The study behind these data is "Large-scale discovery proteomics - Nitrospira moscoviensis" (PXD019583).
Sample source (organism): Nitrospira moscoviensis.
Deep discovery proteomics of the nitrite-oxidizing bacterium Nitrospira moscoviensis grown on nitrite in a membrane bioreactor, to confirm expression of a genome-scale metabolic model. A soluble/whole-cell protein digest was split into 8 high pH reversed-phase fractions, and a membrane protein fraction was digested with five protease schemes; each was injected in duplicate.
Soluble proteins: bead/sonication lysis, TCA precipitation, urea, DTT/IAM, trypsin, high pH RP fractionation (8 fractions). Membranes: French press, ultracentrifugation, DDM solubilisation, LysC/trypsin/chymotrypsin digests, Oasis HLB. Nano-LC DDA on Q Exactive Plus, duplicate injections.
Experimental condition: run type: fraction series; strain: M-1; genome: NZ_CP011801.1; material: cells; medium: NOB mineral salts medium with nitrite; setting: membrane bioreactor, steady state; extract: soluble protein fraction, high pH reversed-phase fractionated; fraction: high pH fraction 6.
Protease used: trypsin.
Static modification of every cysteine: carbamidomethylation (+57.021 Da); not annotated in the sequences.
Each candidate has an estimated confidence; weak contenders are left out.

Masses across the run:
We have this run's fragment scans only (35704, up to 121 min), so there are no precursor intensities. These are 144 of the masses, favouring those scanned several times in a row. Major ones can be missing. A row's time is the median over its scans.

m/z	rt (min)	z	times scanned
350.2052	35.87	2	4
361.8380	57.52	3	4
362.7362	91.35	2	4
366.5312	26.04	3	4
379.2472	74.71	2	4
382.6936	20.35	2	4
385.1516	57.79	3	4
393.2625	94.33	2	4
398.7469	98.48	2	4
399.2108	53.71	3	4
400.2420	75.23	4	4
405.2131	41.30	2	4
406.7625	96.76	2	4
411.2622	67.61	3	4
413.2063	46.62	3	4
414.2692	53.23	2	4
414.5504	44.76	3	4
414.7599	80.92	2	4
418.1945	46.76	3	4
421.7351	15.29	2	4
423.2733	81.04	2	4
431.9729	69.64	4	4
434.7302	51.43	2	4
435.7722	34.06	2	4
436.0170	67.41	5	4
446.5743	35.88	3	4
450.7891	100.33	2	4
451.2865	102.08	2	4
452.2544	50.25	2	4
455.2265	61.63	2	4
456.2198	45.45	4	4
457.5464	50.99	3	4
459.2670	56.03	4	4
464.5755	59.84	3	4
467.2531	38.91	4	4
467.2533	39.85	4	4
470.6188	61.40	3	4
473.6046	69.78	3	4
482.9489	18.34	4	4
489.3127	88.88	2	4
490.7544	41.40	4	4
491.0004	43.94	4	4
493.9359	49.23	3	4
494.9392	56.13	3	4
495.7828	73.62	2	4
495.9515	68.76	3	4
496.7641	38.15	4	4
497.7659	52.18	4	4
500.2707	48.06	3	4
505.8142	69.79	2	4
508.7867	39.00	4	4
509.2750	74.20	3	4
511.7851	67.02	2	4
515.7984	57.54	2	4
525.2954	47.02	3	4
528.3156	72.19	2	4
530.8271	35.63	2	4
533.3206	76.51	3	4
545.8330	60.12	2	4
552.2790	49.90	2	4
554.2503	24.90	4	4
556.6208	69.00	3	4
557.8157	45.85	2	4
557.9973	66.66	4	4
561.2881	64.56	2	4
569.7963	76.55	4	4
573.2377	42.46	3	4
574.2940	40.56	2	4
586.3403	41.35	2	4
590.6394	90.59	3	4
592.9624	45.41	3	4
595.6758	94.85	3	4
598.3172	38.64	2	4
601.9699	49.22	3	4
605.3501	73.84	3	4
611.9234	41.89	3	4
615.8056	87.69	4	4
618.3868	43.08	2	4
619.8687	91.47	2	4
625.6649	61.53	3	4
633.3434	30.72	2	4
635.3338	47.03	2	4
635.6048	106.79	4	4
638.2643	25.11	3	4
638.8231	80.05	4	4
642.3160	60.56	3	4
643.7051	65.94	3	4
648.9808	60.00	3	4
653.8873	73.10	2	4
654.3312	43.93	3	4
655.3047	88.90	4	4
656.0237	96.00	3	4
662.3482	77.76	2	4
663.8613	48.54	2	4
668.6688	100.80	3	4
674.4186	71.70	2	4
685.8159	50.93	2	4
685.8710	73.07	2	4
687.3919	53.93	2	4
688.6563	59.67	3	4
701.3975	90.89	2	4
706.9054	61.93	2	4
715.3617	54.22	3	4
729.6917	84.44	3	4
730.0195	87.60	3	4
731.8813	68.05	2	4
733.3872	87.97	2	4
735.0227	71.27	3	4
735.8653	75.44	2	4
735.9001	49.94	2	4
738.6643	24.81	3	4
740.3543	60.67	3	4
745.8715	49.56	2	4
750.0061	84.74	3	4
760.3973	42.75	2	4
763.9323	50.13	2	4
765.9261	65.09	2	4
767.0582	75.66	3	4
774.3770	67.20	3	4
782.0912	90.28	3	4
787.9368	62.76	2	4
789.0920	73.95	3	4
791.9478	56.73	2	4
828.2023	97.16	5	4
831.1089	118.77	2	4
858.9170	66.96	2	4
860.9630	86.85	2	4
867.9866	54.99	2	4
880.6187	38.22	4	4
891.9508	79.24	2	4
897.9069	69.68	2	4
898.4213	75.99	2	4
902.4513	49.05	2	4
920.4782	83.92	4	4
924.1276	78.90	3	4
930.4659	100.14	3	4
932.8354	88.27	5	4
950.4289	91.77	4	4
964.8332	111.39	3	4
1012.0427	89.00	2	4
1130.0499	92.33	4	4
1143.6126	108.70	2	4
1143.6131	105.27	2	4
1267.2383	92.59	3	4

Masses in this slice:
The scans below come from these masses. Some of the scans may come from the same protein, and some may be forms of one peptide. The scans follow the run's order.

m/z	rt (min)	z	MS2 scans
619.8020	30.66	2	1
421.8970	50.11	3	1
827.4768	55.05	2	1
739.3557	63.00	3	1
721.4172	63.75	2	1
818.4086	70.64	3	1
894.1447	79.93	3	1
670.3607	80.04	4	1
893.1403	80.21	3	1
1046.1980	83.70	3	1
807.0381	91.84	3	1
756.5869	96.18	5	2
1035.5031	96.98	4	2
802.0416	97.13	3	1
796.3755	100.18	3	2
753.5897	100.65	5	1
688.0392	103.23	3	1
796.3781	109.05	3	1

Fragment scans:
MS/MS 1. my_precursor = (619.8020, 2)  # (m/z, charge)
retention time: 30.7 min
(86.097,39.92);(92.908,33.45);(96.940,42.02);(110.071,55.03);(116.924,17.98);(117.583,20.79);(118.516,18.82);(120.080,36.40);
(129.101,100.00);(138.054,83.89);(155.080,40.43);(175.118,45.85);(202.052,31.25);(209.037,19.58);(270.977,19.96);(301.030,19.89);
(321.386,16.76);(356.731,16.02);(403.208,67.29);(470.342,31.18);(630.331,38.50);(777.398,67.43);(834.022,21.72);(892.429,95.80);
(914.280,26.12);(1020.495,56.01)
Proposed sequence: AM(+15.99)KDFQVPMR 0.99
Protein: DNA-directed RNA polymerase subunit alpha (rpoA, A0A0K2G9L2)
Explained peaks:
  175.118 y(1)
  403.208 y(3)
  630.331 y(5)
  777.398 y(6)
  892.429 y(7)
  155.080 b(2)-CH4SO
  120.080 immonium F

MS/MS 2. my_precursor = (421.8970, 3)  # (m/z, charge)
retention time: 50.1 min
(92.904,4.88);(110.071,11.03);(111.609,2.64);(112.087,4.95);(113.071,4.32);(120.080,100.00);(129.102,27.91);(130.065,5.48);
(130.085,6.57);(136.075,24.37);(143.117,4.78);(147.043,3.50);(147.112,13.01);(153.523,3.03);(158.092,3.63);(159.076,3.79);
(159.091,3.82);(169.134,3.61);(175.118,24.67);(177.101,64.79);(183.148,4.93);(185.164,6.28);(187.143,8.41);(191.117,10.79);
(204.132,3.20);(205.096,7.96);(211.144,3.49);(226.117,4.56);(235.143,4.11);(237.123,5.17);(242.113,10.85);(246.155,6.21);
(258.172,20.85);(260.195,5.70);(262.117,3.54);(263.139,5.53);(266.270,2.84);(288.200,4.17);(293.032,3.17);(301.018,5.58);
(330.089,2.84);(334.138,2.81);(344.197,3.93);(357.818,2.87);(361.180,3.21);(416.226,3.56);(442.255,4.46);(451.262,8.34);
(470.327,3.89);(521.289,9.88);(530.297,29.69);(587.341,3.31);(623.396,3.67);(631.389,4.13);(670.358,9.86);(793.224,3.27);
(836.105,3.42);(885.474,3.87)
Proposed sequence: GFGTTIGN(+0.98)ALRR 0.98
Protein: DNA-directed RNA polymerase subunit alpha (rpoA, A0A0K2G9L2)
Explained peaks:
  175.118 y(1)
  258.172 y(4)²⁺
  344.197 y(6)²⁺
  451.262 y(8)²⁺
  530.297 y(10)²⁺
  205.096 b(2)
  262.117 b(3)
  158.092 y(1)-NH3
  670.358 y(6)-NH3
  442.255 y(8)-H2O²⁺
  521.289 y(10)-H2O²⁺
  177.101 a(2)
  159.076 internal-GT
  112.087 immonium R-NH3
  120.080 immonium F

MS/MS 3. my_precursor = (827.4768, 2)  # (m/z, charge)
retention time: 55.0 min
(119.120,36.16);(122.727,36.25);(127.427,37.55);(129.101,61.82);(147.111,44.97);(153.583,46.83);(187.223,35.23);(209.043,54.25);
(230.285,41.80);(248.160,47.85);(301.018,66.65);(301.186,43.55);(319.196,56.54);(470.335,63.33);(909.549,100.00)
Proposed sequence: GRVPLTVSVPSELATK 0.90
Protein: Ribbon-helix-helix protein CopG domain-containing protein (NITMOv2_1575, A0A0K2GAV9)
Explained peaks:
  147.111 y(1)
  248.160 y(2)
  319.196 y(3)
  909.549 b(9)
  129.101 y(1)-H2O
  301.186 y(3)-H2O

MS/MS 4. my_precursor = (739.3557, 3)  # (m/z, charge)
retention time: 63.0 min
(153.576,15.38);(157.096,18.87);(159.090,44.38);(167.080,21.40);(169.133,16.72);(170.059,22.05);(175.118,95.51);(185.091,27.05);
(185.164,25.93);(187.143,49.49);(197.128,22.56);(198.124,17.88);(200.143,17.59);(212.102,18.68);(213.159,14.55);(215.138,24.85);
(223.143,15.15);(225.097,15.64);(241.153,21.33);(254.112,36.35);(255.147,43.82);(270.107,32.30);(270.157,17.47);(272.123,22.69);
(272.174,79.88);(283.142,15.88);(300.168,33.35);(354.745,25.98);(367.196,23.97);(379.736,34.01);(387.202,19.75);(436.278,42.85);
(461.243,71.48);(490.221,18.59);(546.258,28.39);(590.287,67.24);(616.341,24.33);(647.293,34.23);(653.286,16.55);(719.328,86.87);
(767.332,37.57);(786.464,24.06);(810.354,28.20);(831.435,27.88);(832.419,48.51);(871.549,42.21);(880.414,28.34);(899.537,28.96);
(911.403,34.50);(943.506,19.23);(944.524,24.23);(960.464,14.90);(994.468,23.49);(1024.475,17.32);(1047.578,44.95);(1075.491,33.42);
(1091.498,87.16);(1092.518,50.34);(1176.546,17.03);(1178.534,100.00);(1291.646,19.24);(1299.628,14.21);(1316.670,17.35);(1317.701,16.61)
Proposed sequence: LTTSLQ(+0.98)HAWTDQLEEGSAAR with an M+1 precursor 0.80; alternatively LTTSLQHAWTDQLEEGSAAR with an M+2 precursor 0.10
Deamidation and a 13C precursor both add about 1 Da.
Protein: TPM domain-containing protein (NITMOv2_3680, A0A0K2GHH3)
Explained peaks (first sequence):
  175.118 y(1)
  461.243 y(5)
  590.287 y(6)
  719.328 y(7)
  832.419 y(8)
  960.464 y(9)
  1075.491 y(10)
  1176.546 y(11)
  215.138 b(2)
  300.168 y(3)-NH3
  387.202 y(4)-NH3
  197.128 b(2)-H2O
  187.143 a(2)
  159.090 immonium W

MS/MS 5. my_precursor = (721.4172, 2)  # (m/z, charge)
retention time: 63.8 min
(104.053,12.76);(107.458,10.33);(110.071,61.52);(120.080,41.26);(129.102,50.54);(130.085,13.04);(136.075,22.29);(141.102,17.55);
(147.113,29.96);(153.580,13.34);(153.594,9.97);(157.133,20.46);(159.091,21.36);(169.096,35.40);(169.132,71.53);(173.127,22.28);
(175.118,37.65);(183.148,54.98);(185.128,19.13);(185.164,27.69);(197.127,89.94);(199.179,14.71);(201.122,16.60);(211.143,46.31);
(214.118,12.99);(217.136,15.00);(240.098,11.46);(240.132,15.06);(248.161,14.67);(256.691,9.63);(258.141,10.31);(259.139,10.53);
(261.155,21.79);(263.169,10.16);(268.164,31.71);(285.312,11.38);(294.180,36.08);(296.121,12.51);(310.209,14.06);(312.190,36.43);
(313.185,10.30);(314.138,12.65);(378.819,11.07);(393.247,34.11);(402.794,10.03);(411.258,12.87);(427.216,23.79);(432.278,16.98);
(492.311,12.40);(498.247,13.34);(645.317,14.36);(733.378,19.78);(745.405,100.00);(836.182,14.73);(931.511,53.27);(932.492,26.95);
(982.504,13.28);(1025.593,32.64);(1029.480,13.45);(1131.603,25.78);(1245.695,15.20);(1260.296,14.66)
Proposed sequence: VPLTVSVPSELATK with an M+1 precursor 0.99
Protein: Ribbon-helix-helix protein CopG domain-containing protein (NITMOv2_1575, A0A0K2GAV9)
Explained peaks:
  147.113 y(1)
  248.161 y(2)
  432.278 y(4)
  745.405 y(7)
  931.511 y(9)
  1131.603 y(11)
  197.127 b(2)
  310.209 b(3)
  411.258 b(4)
  129.102 y(1)-H2O
  130.085 y(1)-NH3
  393.247 b(4)-H2O
  492.311 b(5)-H2O
  169.132 a(2)
  294.180 internal-PLT-H2O
  312.190 internal-PLT
  427.216 internal-PSEL

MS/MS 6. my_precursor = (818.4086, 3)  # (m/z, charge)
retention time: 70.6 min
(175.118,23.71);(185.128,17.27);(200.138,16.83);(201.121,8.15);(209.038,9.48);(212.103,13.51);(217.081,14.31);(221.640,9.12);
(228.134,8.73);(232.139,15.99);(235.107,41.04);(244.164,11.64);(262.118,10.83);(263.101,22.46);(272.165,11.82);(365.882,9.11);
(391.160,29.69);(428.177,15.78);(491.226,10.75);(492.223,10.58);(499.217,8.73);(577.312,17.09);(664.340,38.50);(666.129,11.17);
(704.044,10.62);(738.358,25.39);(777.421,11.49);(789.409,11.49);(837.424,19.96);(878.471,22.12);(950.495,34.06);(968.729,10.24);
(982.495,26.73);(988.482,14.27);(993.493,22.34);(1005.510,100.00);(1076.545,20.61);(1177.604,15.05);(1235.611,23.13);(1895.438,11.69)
Proposed sequence: DFQVPM(+15.99)RVEVDKDTLSPTFGR 0.99
Protein: DNA-directed RNA polymerase subunit alpha (rpoA, A0A0K2G9L2)
Explained peaks:
  175.118 y(1)
  232.139 y(2)
  577.312 y(5)
  664.340 y(6)
  777.421 y(7)
  878.471 y(8)
  993.493 y(9)
  982.495 y(17)²⁺
  263.101 b(2)
  391.160 b(3)
  950.495 y(17)-CH4SO²⁺
  235.107 a(2)

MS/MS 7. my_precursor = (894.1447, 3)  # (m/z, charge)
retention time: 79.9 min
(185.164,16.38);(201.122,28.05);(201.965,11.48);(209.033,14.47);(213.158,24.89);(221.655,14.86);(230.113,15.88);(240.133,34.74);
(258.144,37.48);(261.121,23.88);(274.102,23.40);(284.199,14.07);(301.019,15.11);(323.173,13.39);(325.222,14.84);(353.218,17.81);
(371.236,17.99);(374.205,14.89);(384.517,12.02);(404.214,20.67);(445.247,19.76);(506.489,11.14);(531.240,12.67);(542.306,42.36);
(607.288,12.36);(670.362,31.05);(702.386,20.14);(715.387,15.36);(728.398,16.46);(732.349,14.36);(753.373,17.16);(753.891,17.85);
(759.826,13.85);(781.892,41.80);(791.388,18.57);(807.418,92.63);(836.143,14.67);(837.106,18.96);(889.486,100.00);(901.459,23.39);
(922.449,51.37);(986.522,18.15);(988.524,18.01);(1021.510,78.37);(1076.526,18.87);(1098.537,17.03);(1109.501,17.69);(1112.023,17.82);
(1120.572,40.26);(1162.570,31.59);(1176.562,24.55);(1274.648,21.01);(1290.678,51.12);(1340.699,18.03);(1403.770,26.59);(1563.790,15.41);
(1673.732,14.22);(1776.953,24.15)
Proposed sequence: AVSLTGDKEPYLLGLVVDHQGNPVR with an M+3 precursor 0.90
Protein: Membrane-bound lytic murein transglycosylase C (mltC, A0A0K2GB66)
Explained peaks:
  542.306 y(5)
  670.362 y(6)
  807.418 y(7)
  404.214 y(7)²⁺
  922.449 y(8)
  1021.510 y(9)
  1120.572 y(10)
  1290.678 y(12)
  1403.770 y(13)
  702.386 y(13)²⁺
  1776.953 y(16)
  258.144 b(3)
  371.236 b(4)
  901.459 b(9)
  1274.648 b(12)
  240.133 b(3)-H2O
  353.218 b(4)-H2O
  185.164 internal-LV-CO
  201.122 internal-SL
  213.158 internal-LV
  261.121 internal-PY
  274.102 internal-TGD
  374.205 internal-PYL

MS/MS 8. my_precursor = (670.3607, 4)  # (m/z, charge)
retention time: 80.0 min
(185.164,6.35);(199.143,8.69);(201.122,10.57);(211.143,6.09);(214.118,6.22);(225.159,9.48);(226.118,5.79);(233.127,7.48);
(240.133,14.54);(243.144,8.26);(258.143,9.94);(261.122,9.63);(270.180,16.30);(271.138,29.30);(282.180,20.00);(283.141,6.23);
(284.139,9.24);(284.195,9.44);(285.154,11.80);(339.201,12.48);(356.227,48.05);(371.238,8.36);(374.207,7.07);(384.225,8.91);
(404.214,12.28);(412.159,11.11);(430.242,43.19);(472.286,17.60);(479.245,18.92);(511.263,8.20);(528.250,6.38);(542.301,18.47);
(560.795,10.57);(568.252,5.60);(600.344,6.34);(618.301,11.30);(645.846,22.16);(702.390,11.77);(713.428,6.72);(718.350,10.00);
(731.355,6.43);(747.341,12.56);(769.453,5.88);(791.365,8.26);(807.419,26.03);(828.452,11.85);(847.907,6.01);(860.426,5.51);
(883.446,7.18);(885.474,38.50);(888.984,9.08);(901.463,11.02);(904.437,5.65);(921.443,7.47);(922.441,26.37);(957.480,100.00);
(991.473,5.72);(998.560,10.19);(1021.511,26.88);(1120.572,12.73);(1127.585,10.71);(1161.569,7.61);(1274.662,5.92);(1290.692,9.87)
Proposed sequence: AVSLTGDKEPYLLGLVVDHQGNPVR with an M+1 precursor 0.99
Protein: Membrane-bound lytic murein transglycosylase C (mltC, A0A0K2GB66)
Explained peaks:
  371.238 y(3)
  243.144 y(4)²⁺
  542.301 y(5)
  807.419 y(7)
  404.214 y(7)²⁺
  922.441 y(8)
  1021.511 y(9)
  511.263 y(9)²⁺
  1120.572 y(10)
  560.795 y(10)²⁺
  1290.692 y(12)
  645.846 y(12)²⁺
  702.390 y(13)²⁺
  888.984 y(16)²⁺
  258.143 b(3)
  901.463 b(9)
  1161.569 b(11)
  1274.662 b(12)
  904.437 y(8)-H2O
  240.133 b(3)-H2O
  883.446 b(9)-H2O
  270.180 internal-GLV
  284.195 internal-LLG
  374.207 internal-PYL

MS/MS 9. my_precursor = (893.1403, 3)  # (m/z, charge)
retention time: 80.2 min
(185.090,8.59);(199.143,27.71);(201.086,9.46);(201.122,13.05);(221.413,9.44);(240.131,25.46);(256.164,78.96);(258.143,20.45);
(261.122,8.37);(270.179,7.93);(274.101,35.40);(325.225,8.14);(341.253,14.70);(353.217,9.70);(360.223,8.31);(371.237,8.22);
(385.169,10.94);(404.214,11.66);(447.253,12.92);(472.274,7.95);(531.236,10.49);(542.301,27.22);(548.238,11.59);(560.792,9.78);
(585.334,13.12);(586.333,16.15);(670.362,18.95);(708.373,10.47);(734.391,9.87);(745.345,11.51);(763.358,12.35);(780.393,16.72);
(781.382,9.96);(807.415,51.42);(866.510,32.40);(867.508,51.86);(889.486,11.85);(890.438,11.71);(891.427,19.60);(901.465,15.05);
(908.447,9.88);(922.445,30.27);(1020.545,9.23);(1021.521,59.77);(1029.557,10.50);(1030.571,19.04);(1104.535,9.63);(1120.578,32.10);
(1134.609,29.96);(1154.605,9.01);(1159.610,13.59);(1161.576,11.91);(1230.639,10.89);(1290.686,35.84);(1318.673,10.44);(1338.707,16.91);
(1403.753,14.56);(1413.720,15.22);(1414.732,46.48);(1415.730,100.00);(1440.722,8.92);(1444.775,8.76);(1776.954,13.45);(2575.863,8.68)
Proposed sequence: AVSLTGDKEPYLLGLVVDHQGNPVR 0.99
Protein: Membrane-bound lytic murein transglycosylase C (mltC, A0A0K2GB66)
Explained peaks:
  371.237 y(3)
  542.301 y(5)
  670.362 y(6)
  807.415 y(7)
  404.214 y(7)²⁺
  922.445 y(8)
  1021.521 y(9)
  1120.578 y(10)
  560.792 y(10)²⁺
  1290.686 y(12)
  1403.753 y(13)
  1776.954 y(16)
  258.143 b(3)
  472.274 b(5)
  901.465 b(9)
  1161.576 b(11)
  1444.775 b(14)
  240.131 b(3)-H2O
  353.217 b(4)-H2O
  270.179 internal-GLV
Likely also present: SADATGFLLQQGFSNVK, 2+, precursor 891.95. Ions: b(3) 274.101, y(3) 360.223, y(4) 447.253, b(8) 763.358, y(9) 1020.545

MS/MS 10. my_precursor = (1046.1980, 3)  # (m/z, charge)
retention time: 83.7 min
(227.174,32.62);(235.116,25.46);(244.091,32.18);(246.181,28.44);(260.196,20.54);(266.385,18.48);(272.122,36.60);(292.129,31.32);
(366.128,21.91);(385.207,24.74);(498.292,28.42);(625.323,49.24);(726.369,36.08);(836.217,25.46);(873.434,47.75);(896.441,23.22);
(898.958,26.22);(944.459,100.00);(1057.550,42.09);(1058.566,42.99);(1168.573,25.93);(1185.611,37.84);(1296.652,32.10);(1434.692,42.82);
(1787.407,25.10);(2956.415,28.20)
Proposed sequence: not identified

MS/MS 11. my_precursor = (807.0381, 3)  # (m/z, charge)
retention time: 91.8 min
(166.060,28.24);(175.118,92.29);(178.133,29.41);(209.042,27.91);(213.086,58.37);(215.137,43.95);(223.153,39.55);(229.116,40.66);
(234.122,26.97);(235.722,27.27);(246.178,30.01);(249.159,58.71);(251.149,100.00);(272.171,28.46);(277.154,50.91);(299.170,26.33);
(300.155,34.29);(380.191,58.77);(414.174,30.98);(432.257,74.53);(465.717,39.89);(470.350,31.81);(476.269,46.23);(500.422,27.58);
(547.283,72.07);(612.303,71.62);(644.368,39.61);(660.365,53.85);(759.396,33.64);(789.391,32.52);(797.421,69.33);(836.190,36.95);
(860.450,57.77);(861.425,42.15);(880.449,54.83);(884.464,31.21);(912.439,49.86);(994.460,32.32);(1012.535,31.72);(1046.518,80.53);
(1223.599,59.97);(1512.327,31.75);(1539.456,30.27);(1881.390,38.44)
Proposed sequence: M(+15.99)TDYDKLTM(+15.99)EIWTDATISPR 0.90
Protein: DNA-directed RNA polymerase subunit alpha (rpoA, A0A0K2G9L2)
Explained peaks:
  175.118 y(1)
  272.171 y(2)
  644.368 y(6)
  759.396 y(7)
  860.450 y(8)
  1046.518 y(9)
  880.449 y(15)-H2O²⁺

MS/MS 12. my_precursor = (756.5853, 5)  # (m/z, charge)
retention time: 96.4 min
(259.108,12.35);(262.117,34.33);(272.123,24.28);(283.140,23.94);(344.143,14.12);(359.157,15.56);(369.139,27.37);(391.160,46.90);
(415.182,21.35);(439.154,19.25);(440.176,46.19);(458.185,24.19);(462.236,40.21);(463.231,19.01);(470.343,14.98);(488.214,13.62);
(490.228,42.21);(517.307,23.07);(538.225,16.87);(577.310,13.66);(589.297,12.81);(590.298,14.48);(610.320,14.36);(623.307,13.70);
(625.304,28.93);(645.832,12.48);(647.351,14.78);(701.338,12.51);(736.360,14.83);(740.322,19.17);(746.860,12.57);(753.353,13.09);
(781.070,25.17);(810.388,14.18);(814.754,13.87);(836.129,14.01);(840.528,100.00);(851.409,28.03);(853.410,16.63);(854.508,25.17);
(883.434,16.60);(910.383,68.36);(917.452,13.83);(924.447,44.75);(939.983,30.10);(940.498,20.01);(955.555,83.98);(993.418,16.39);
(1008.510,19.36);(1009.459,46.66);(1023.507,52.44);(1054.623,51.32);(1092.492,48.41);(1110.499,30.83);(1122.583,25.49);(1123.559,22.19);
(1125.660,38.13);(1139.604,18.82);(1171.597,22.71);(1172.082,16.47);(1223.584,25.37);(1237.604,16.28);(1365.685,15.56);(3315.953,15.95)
Proposed sequence: GSDIVHDADVTILTPDLHIATLDKDASLDIEM(+15.99)TVK with an M+1 precursor 0.90
Protein: DNA-directed RNA polymerase subunit alpha (rpoA, A0A0K2G9L2)
Explained peaks:
  623.307 y(5)
  851.409 y(7)
  1122.583 y(10)
  1237.604 y(11)
  1365.685 y(12)
  883.434 y(16)²⁺
  589.297 y(16)³⁺
  939.983 y(17)²⁺
  1008.510 y(18)²⁺
  781.070 y(21)³⁺
  814.754 y(22)³⁺
  910.383 b(9)
  1009.459 b(10)
  1110.499 b(11)
  1223.584 b(12)
  1092.492 b(11)-H2O
  359.157 internal-DKD
  439.154 internal-HDAD
  647.351 internal-PDLHIA

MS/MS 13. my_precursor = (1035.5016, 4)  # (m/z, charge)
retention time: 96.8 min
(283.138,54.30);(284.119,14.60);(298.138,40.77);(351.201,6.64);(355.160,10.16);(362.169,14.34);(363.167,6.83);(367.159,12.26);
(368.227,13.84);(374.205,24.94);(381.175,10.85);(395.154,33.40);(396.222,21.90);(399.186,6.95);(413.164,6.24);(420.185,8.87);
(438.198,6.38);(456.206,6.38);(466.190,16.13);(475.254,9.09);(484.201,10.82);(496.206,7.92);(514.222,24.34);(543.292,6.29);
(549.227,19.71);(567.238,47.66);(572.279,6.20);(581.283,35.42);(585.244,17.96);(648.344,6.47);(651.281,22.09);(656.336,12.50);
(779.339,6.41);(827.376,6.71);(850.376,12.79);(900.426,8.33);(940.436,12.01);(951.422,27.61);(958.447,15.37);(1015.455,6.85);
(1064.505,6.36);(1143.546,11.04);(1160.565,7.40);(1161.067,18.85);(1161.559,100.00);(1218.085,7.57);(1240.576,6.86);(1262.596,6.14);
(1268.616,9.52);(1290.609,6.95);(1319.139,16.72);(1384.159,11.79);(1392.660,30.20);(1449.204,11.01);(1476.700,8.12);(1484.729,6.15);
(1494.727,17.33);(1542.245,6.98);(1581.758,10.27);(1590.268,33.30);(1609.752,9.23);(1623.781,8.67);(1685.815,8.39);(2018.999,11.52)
Proposed sequence: unidentified
A peptide near this m/z would explain some peaks: EGPEATPYLPNAIFTTNPFVRPDDYGIPITAQHHDDK, 4+, precursor 1035.00. Ions: b(4) 413.164, b(5) 484.201, y(4) 514.222, y(5) 651.281, y(6) 779.339, y(7) 850.376, y(8) 951.422, b(9) 958.447, y(9) 1064.505, y(10) 1161.559, b(12) 1240.576, y(13) 1494.727, y(14) 1609.752

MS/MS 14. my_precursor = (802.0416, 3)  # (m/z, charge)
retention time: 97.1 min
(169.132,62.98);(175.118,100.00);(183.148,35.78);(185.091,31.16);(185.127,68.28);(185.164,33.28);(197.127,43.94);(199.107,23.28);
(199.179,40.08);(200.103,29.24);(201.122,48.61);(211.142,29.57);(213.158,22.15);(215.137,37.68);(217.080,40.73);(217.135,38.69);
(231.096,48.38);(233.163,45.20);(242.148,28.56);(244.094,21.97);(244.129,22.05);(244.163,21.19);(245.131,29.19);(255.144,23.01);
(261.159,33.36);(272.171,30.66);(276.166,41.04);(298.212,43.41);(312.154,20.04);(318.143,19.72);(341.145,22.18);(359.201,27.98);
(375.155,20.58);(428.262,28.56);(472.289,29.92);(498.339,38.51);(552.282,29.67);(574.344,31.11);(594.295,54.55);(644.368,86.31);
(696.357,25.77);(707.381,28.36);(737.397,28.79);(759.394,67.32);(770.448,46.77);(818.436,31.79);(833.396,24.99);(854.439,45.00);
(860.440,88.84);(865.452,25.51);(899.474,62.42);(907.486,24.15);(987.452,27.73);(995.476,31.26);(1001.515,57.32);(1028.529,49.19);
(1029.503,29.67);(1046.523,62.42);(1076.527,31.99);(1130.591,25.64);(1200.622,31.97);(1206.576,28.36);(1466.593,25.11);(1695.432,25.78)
Proposed sequence: MTDYDKLTM(+15.99)EIWTDATISPR with an M+1 precursor 0.65; alternatively M(+15.99)TDYDKLTMEIWTDATISPR with an M+1 precursor 0.20
These differ only in where the modification sits.
Protein: DNA-directed RNA polymerase subunit alpha (rpoA, A0A0K2G9L2)
Explained peaks (first sequence):
  175.118 y(1)
  272.171 y(2)
  359.201 y(3)
  472.289 y(4)
  644.368 y(6)
  759.394 y(7)
  860.440 y(8)
  1046.523 y(9)
  255.144 y(2)-NH3

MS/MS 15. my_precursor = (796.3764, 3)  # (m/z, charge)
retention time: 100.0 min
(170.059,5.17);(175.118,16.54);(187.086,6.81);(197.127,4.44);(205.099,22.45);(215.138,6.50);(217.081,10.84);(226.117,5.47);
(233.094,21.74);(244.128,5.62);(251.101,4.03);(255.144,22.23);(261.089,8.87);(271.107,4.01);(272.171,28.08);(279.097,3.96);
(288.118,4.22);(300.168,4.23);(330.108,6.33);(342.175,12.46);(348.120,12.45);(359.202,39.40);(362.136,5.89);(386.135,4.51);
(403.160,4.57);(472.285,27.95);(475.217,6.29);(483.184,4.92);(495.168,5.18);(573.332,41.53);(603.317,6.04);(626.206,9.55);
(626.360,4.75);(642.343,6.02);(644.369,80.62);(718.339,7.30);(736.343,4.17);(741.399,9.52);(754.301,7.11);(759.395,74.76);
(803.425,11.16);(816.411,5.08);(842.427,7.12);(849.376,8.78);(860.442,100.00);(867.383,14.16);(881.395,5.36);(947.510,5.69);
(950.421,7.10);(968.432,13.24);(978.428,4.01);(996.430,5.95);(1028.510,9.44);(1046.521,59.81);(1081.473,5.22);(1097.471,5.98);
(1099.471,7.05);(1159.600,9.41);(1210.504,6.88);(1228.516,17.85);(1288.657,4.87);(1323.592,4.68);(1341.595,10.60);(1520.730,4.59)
Against scan 11, the neutral mass is about 31.99 Da lighter. Shared peaks include that scan's y(1), y(2), y(6), y(7), y(8) and y(9).
Proposed sequence: MTDYDKLTMEIWTDATISPR 0.99
Protein: DNA-directed RNA polymerase subunit alpha (rpoA, A0A0K2G9L2)
Explained peaks:
  175.118 y(1)
  272.171 y(2)
  359.202 y(3)
  472.285 y(4)
  573.332 y(5)
  644.369 y(6)
  759.395 y(7)
  860.442 y(8)
  1046.521 y(9)
  1159.600 y(10)
  1288.657 y(11)
  1520.730 y(13)
  233.094 b(2)
  348.120 b(3)
  626.206 b(5)
  754.301 b(6)
  867.383 b(7)
  968.432 b(8)
  1099.471 b(9)
  1228.516 b(10)
  1341.595 b(11)
  255.144 y(2)-NH3
  342.175 y(3)-NH3
  626.360 y(6)-H2O
  842.427 y(8)-H2O
  1028.510 y(9)-H2O
  330.108 b(3)-H2O
  849.376 b(7)-H2O
  950.421 b(8)-H2O
  1081.473 b(9)-H2O
  1210.504 b(10)-H2O
  1323.592 b(11)-H2O
  205.099 a(2)
  197.127 internal-LT-H2O
  215.138 internal-LT
  217.081 internal-TD
  244.128 internal-DK
  251.101 internal-DY-CO
  261.089 internal-ME
  279.097 internal-DY
  288.118 internal-TDA
  300.168 internal-IW
  362.136 internal-TME
  403.160 internal-WTD
  475.217 internal-LTME
  495.168 internal-TDYD

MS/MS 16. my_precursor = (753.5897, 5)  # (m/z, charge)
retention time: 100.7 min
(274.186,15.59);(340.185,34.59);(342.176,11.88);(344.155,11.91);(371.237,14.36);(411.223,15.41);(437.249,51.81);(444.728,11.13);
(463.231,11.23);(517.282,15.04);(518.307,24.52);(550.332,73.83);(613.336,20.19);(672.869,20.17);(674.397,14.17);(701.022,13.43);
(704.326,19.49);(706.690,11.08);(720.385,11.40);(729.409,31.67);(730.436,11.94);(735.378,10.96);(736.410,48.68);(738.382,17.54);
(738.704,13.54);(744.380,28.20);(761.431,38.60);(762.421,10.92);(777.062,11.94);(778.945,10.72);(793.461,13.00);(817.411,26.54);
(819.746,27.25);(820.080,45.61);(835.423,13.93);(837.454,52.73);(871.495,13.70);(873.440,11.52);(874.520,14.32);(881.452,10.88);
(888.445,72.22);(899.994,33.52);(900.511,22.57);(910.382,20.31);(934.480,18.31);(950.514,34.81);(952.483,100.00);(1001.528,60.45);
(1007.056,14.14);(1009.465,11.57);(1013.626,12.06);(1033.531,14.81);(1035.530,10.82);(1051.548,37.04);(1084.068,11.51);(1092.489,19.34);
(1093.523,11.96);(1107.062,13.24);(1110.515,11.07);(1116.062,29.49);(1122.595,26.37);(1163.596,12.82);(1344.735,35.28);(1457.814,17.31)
Proposed sequence: GSDIVHDADVTILTPDLHIATLDKDASLDIEMTVK with an M+2 precursor 0.60; alternatively GTNDKESPM(+15.99)PAIHKPPISLSLPELAAVDTWLYVR with an M+2 precursor 0.15
More than one sequence is compatible with the scan.
Protein: DNA-directed RNA polymerase subunit alpha (rpoA, A0A0K2G9L2), if the peptide is right
Explained peaks (first sequence):
  720.385 y(6)
  835.423 y(7)
  1035.530 y(9)
  910.382 b(9)
  1009.465 b(10)
  1110.515 b(11)
  817.411 y(7)-H2O
  1092.489 b(11)-H2O
  1033.531 b(20)-H2O²⁺
  1084.068 b(21)-H2O²⁺

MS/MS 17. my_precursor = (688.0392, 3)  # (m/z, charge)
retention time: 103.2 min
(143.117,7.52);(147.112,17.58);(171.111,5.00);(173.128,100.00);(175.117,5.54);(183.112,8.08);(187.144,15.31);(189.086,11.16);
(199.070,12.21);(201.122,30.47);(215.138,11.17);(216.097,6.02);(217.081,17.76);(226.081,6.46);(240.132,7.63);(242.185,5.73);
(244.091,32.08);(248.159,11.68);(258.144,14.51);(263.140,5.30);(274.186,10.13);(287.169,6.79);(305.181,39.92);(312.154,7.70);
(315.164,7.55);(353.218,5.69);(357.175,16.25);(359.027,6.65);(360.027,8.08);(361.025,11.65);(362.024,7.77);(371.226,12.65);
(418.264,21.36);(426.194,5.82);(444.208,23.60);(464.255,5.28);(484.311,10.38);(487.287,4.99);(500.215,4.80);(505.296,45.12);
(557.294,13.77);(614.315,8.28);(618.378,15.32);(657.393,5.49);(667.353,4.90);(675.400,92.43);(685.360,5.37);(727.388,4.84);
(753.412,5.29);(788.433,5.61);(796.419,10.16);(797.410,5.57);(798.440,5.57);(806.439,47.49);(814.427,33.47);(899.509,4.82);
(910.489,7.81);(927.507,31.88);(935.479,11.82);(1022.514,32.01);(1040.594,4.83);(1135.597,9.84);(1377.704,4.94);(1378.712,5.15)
Proposed sequence: SLNEIKEILSEMGLSLGTK 0.99
Protein: DNA-directed RNA polymerase subunit alpha (rpoA, A0A0K2G9L2)
Explained peaks:
  147.112 y(1)
  248.159 y(2)
  305.181 y(3)
  418.264 y(4)
  505.296 y(5)
  618.378 y(6)
  675.400 y(7)
  806.439 y(8)
  935.479 y(9)
  1022.514 y(10)
  1135.597 y(11)
  753.412 y(14)²⁺
  201.122 b(2)
  315.164 b(3)
  444.208 b(4)
  557.294 b(5)
  814.427 b(7)
  927.507 b(8)
  464.255 b(8)²⁺
  1040.594 b(9)
  487.287 y(5)-H2O
  657.393 y(7)-H2O
  788.433 y(8)-H2O
  183.112 b(2)-H2O
  426.194 b(4)-H2O
  796.419 b(7)-H2O
  910.489 b(8)-NH3
  173.128 a(2)
  287.169 a(3)
  899.509 a(8)
  143.117 internal-GL-CO
  171.111 internal-GL
  189.086 internal-SE-CO
  199.070 internal-SE-H2O
  216.097 internal-NE-CO
  217.081 internal-SE
  226.081 internal-NE-H2O
  240.132 internal-KE-H2O
  242.185 internal-IK
  244.091 internal-NE
  258.144 internal-KE
  353.218 internal-EIK-H2O
  357.175 internal-LNE
  371.226 internal-EIK
  484.311 internal-IKEI

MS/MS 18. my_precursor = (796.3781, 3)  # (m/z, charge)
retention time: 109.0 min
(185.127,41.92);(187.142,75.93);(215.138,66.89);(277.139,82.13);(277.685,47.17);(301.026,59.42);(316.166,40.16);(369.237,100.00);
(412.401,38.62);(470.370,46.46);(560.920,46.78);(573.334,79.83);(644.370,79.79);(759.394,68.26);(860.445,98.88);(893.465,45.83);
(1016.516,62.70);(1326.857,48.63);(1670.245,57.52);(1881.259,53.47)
The same precursor as scan 15, but 9 min later. The peaks in common include that scan's y(5), y(6), y(7) and y(8).
Proposed sequence: MTDYDKLTMEIWTDATISPR 0.60
Protein: DNA-directed RNA polymerase subunit alpha (rpoA, A0A0K2G9L2), if the peptide is right
Explained peaks:
  573.334 y(5)
  644.370 y(6)
  759.394 y(7)
  860.445 y(8)

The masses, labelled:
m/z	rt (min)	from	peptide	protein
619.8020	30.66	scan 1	AM(+15.99)KDFQVPMR	rpoA
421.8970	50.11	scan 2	GFGTTIGN(+0.98)ALRR	rpoA
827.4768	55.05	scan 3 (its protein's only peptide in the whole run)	GRVPLTVSVPSELATK	Ribbon-helix-helix protein CopG domain-containing protein (A0A0K2GAV9) (rests on one peptide)
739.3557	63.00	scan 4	LTTSLQ(+0.98)HAWTDQLEEGSAAR with an M+1 precursor (uncertain)	TPM domain-containing protein (A0A0K2GHH3)
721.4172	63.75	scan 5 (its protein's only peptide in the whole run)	VPLTVSVPSELATK with an M+1 precursor	Ribbon-helix-helix protein CopG domain-containing protein (A0A0K2GAV9) (rests on one peptide)
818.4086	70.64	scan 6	DFQVPM(+15.99)RVEVDKDTLSPTFGR	rpoA
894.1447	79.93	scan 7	AVSLTGDKEPYLLGLVVDHQGNPVR with an M+3 precursor	mltC
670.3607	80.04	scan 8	AVSLTGDKEPYLLGLVVDHQGNPVR with an M+1 precursor	mltC
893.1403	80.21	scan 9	AVSLTGDKEPYLLGLVVDHQGNPVR	mltC
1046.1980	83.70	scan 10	unknown	-
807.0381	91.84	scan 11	M(+15.99)TDYDKLTM(+15.99)EIWTDATISPR	rpoA
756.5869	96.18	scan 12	GSDIVHDADVTILTPDLHIATLDKDASLDIEM(+15.99)TVK with an M+1 precursor	rpoA
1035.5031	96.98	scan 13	unknown	-
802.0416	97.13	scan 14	MTDYDKLTM(+15.99)EIWTDATISPR with an M+1 precursor (site uncertain)	rpoA
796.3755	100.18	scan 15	MTDYDKLTMEIWTDATISPR	rpoA
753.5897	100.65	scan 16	GSDIVHDADVTILTPDLHIATLDKDASLDIEMTVK with an M+2 precursor (uncertain)	rpoA, if the peptide is right
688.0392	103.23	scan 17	SLNEIKEILSEMGLSLGTK	rpoA
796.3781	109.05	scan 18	MTDYDKLTMEIWTDATISPR (uncertain)	rpoA, if the peptide is right

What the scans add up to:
- Scans 1, 2, 6, 11, 12, 14, 15 and 17: 6 peptides of DNA-directed RNA polymerase subunit alpha (rpoA, A0A0K2G9L2). These scans cover residues 4-27, 36-47, 114-148, 193-212 and 301-319 of its 332 residues. Scans 16 and 18 may belong here too.
- Scans 3 and 5: 2 peptides of Ribbon-helix-helix protein CopG domain-containing protein (NITMOv2_1575, A0A0K2GAV9). These scans cover residues 46-61 of its 123 residues.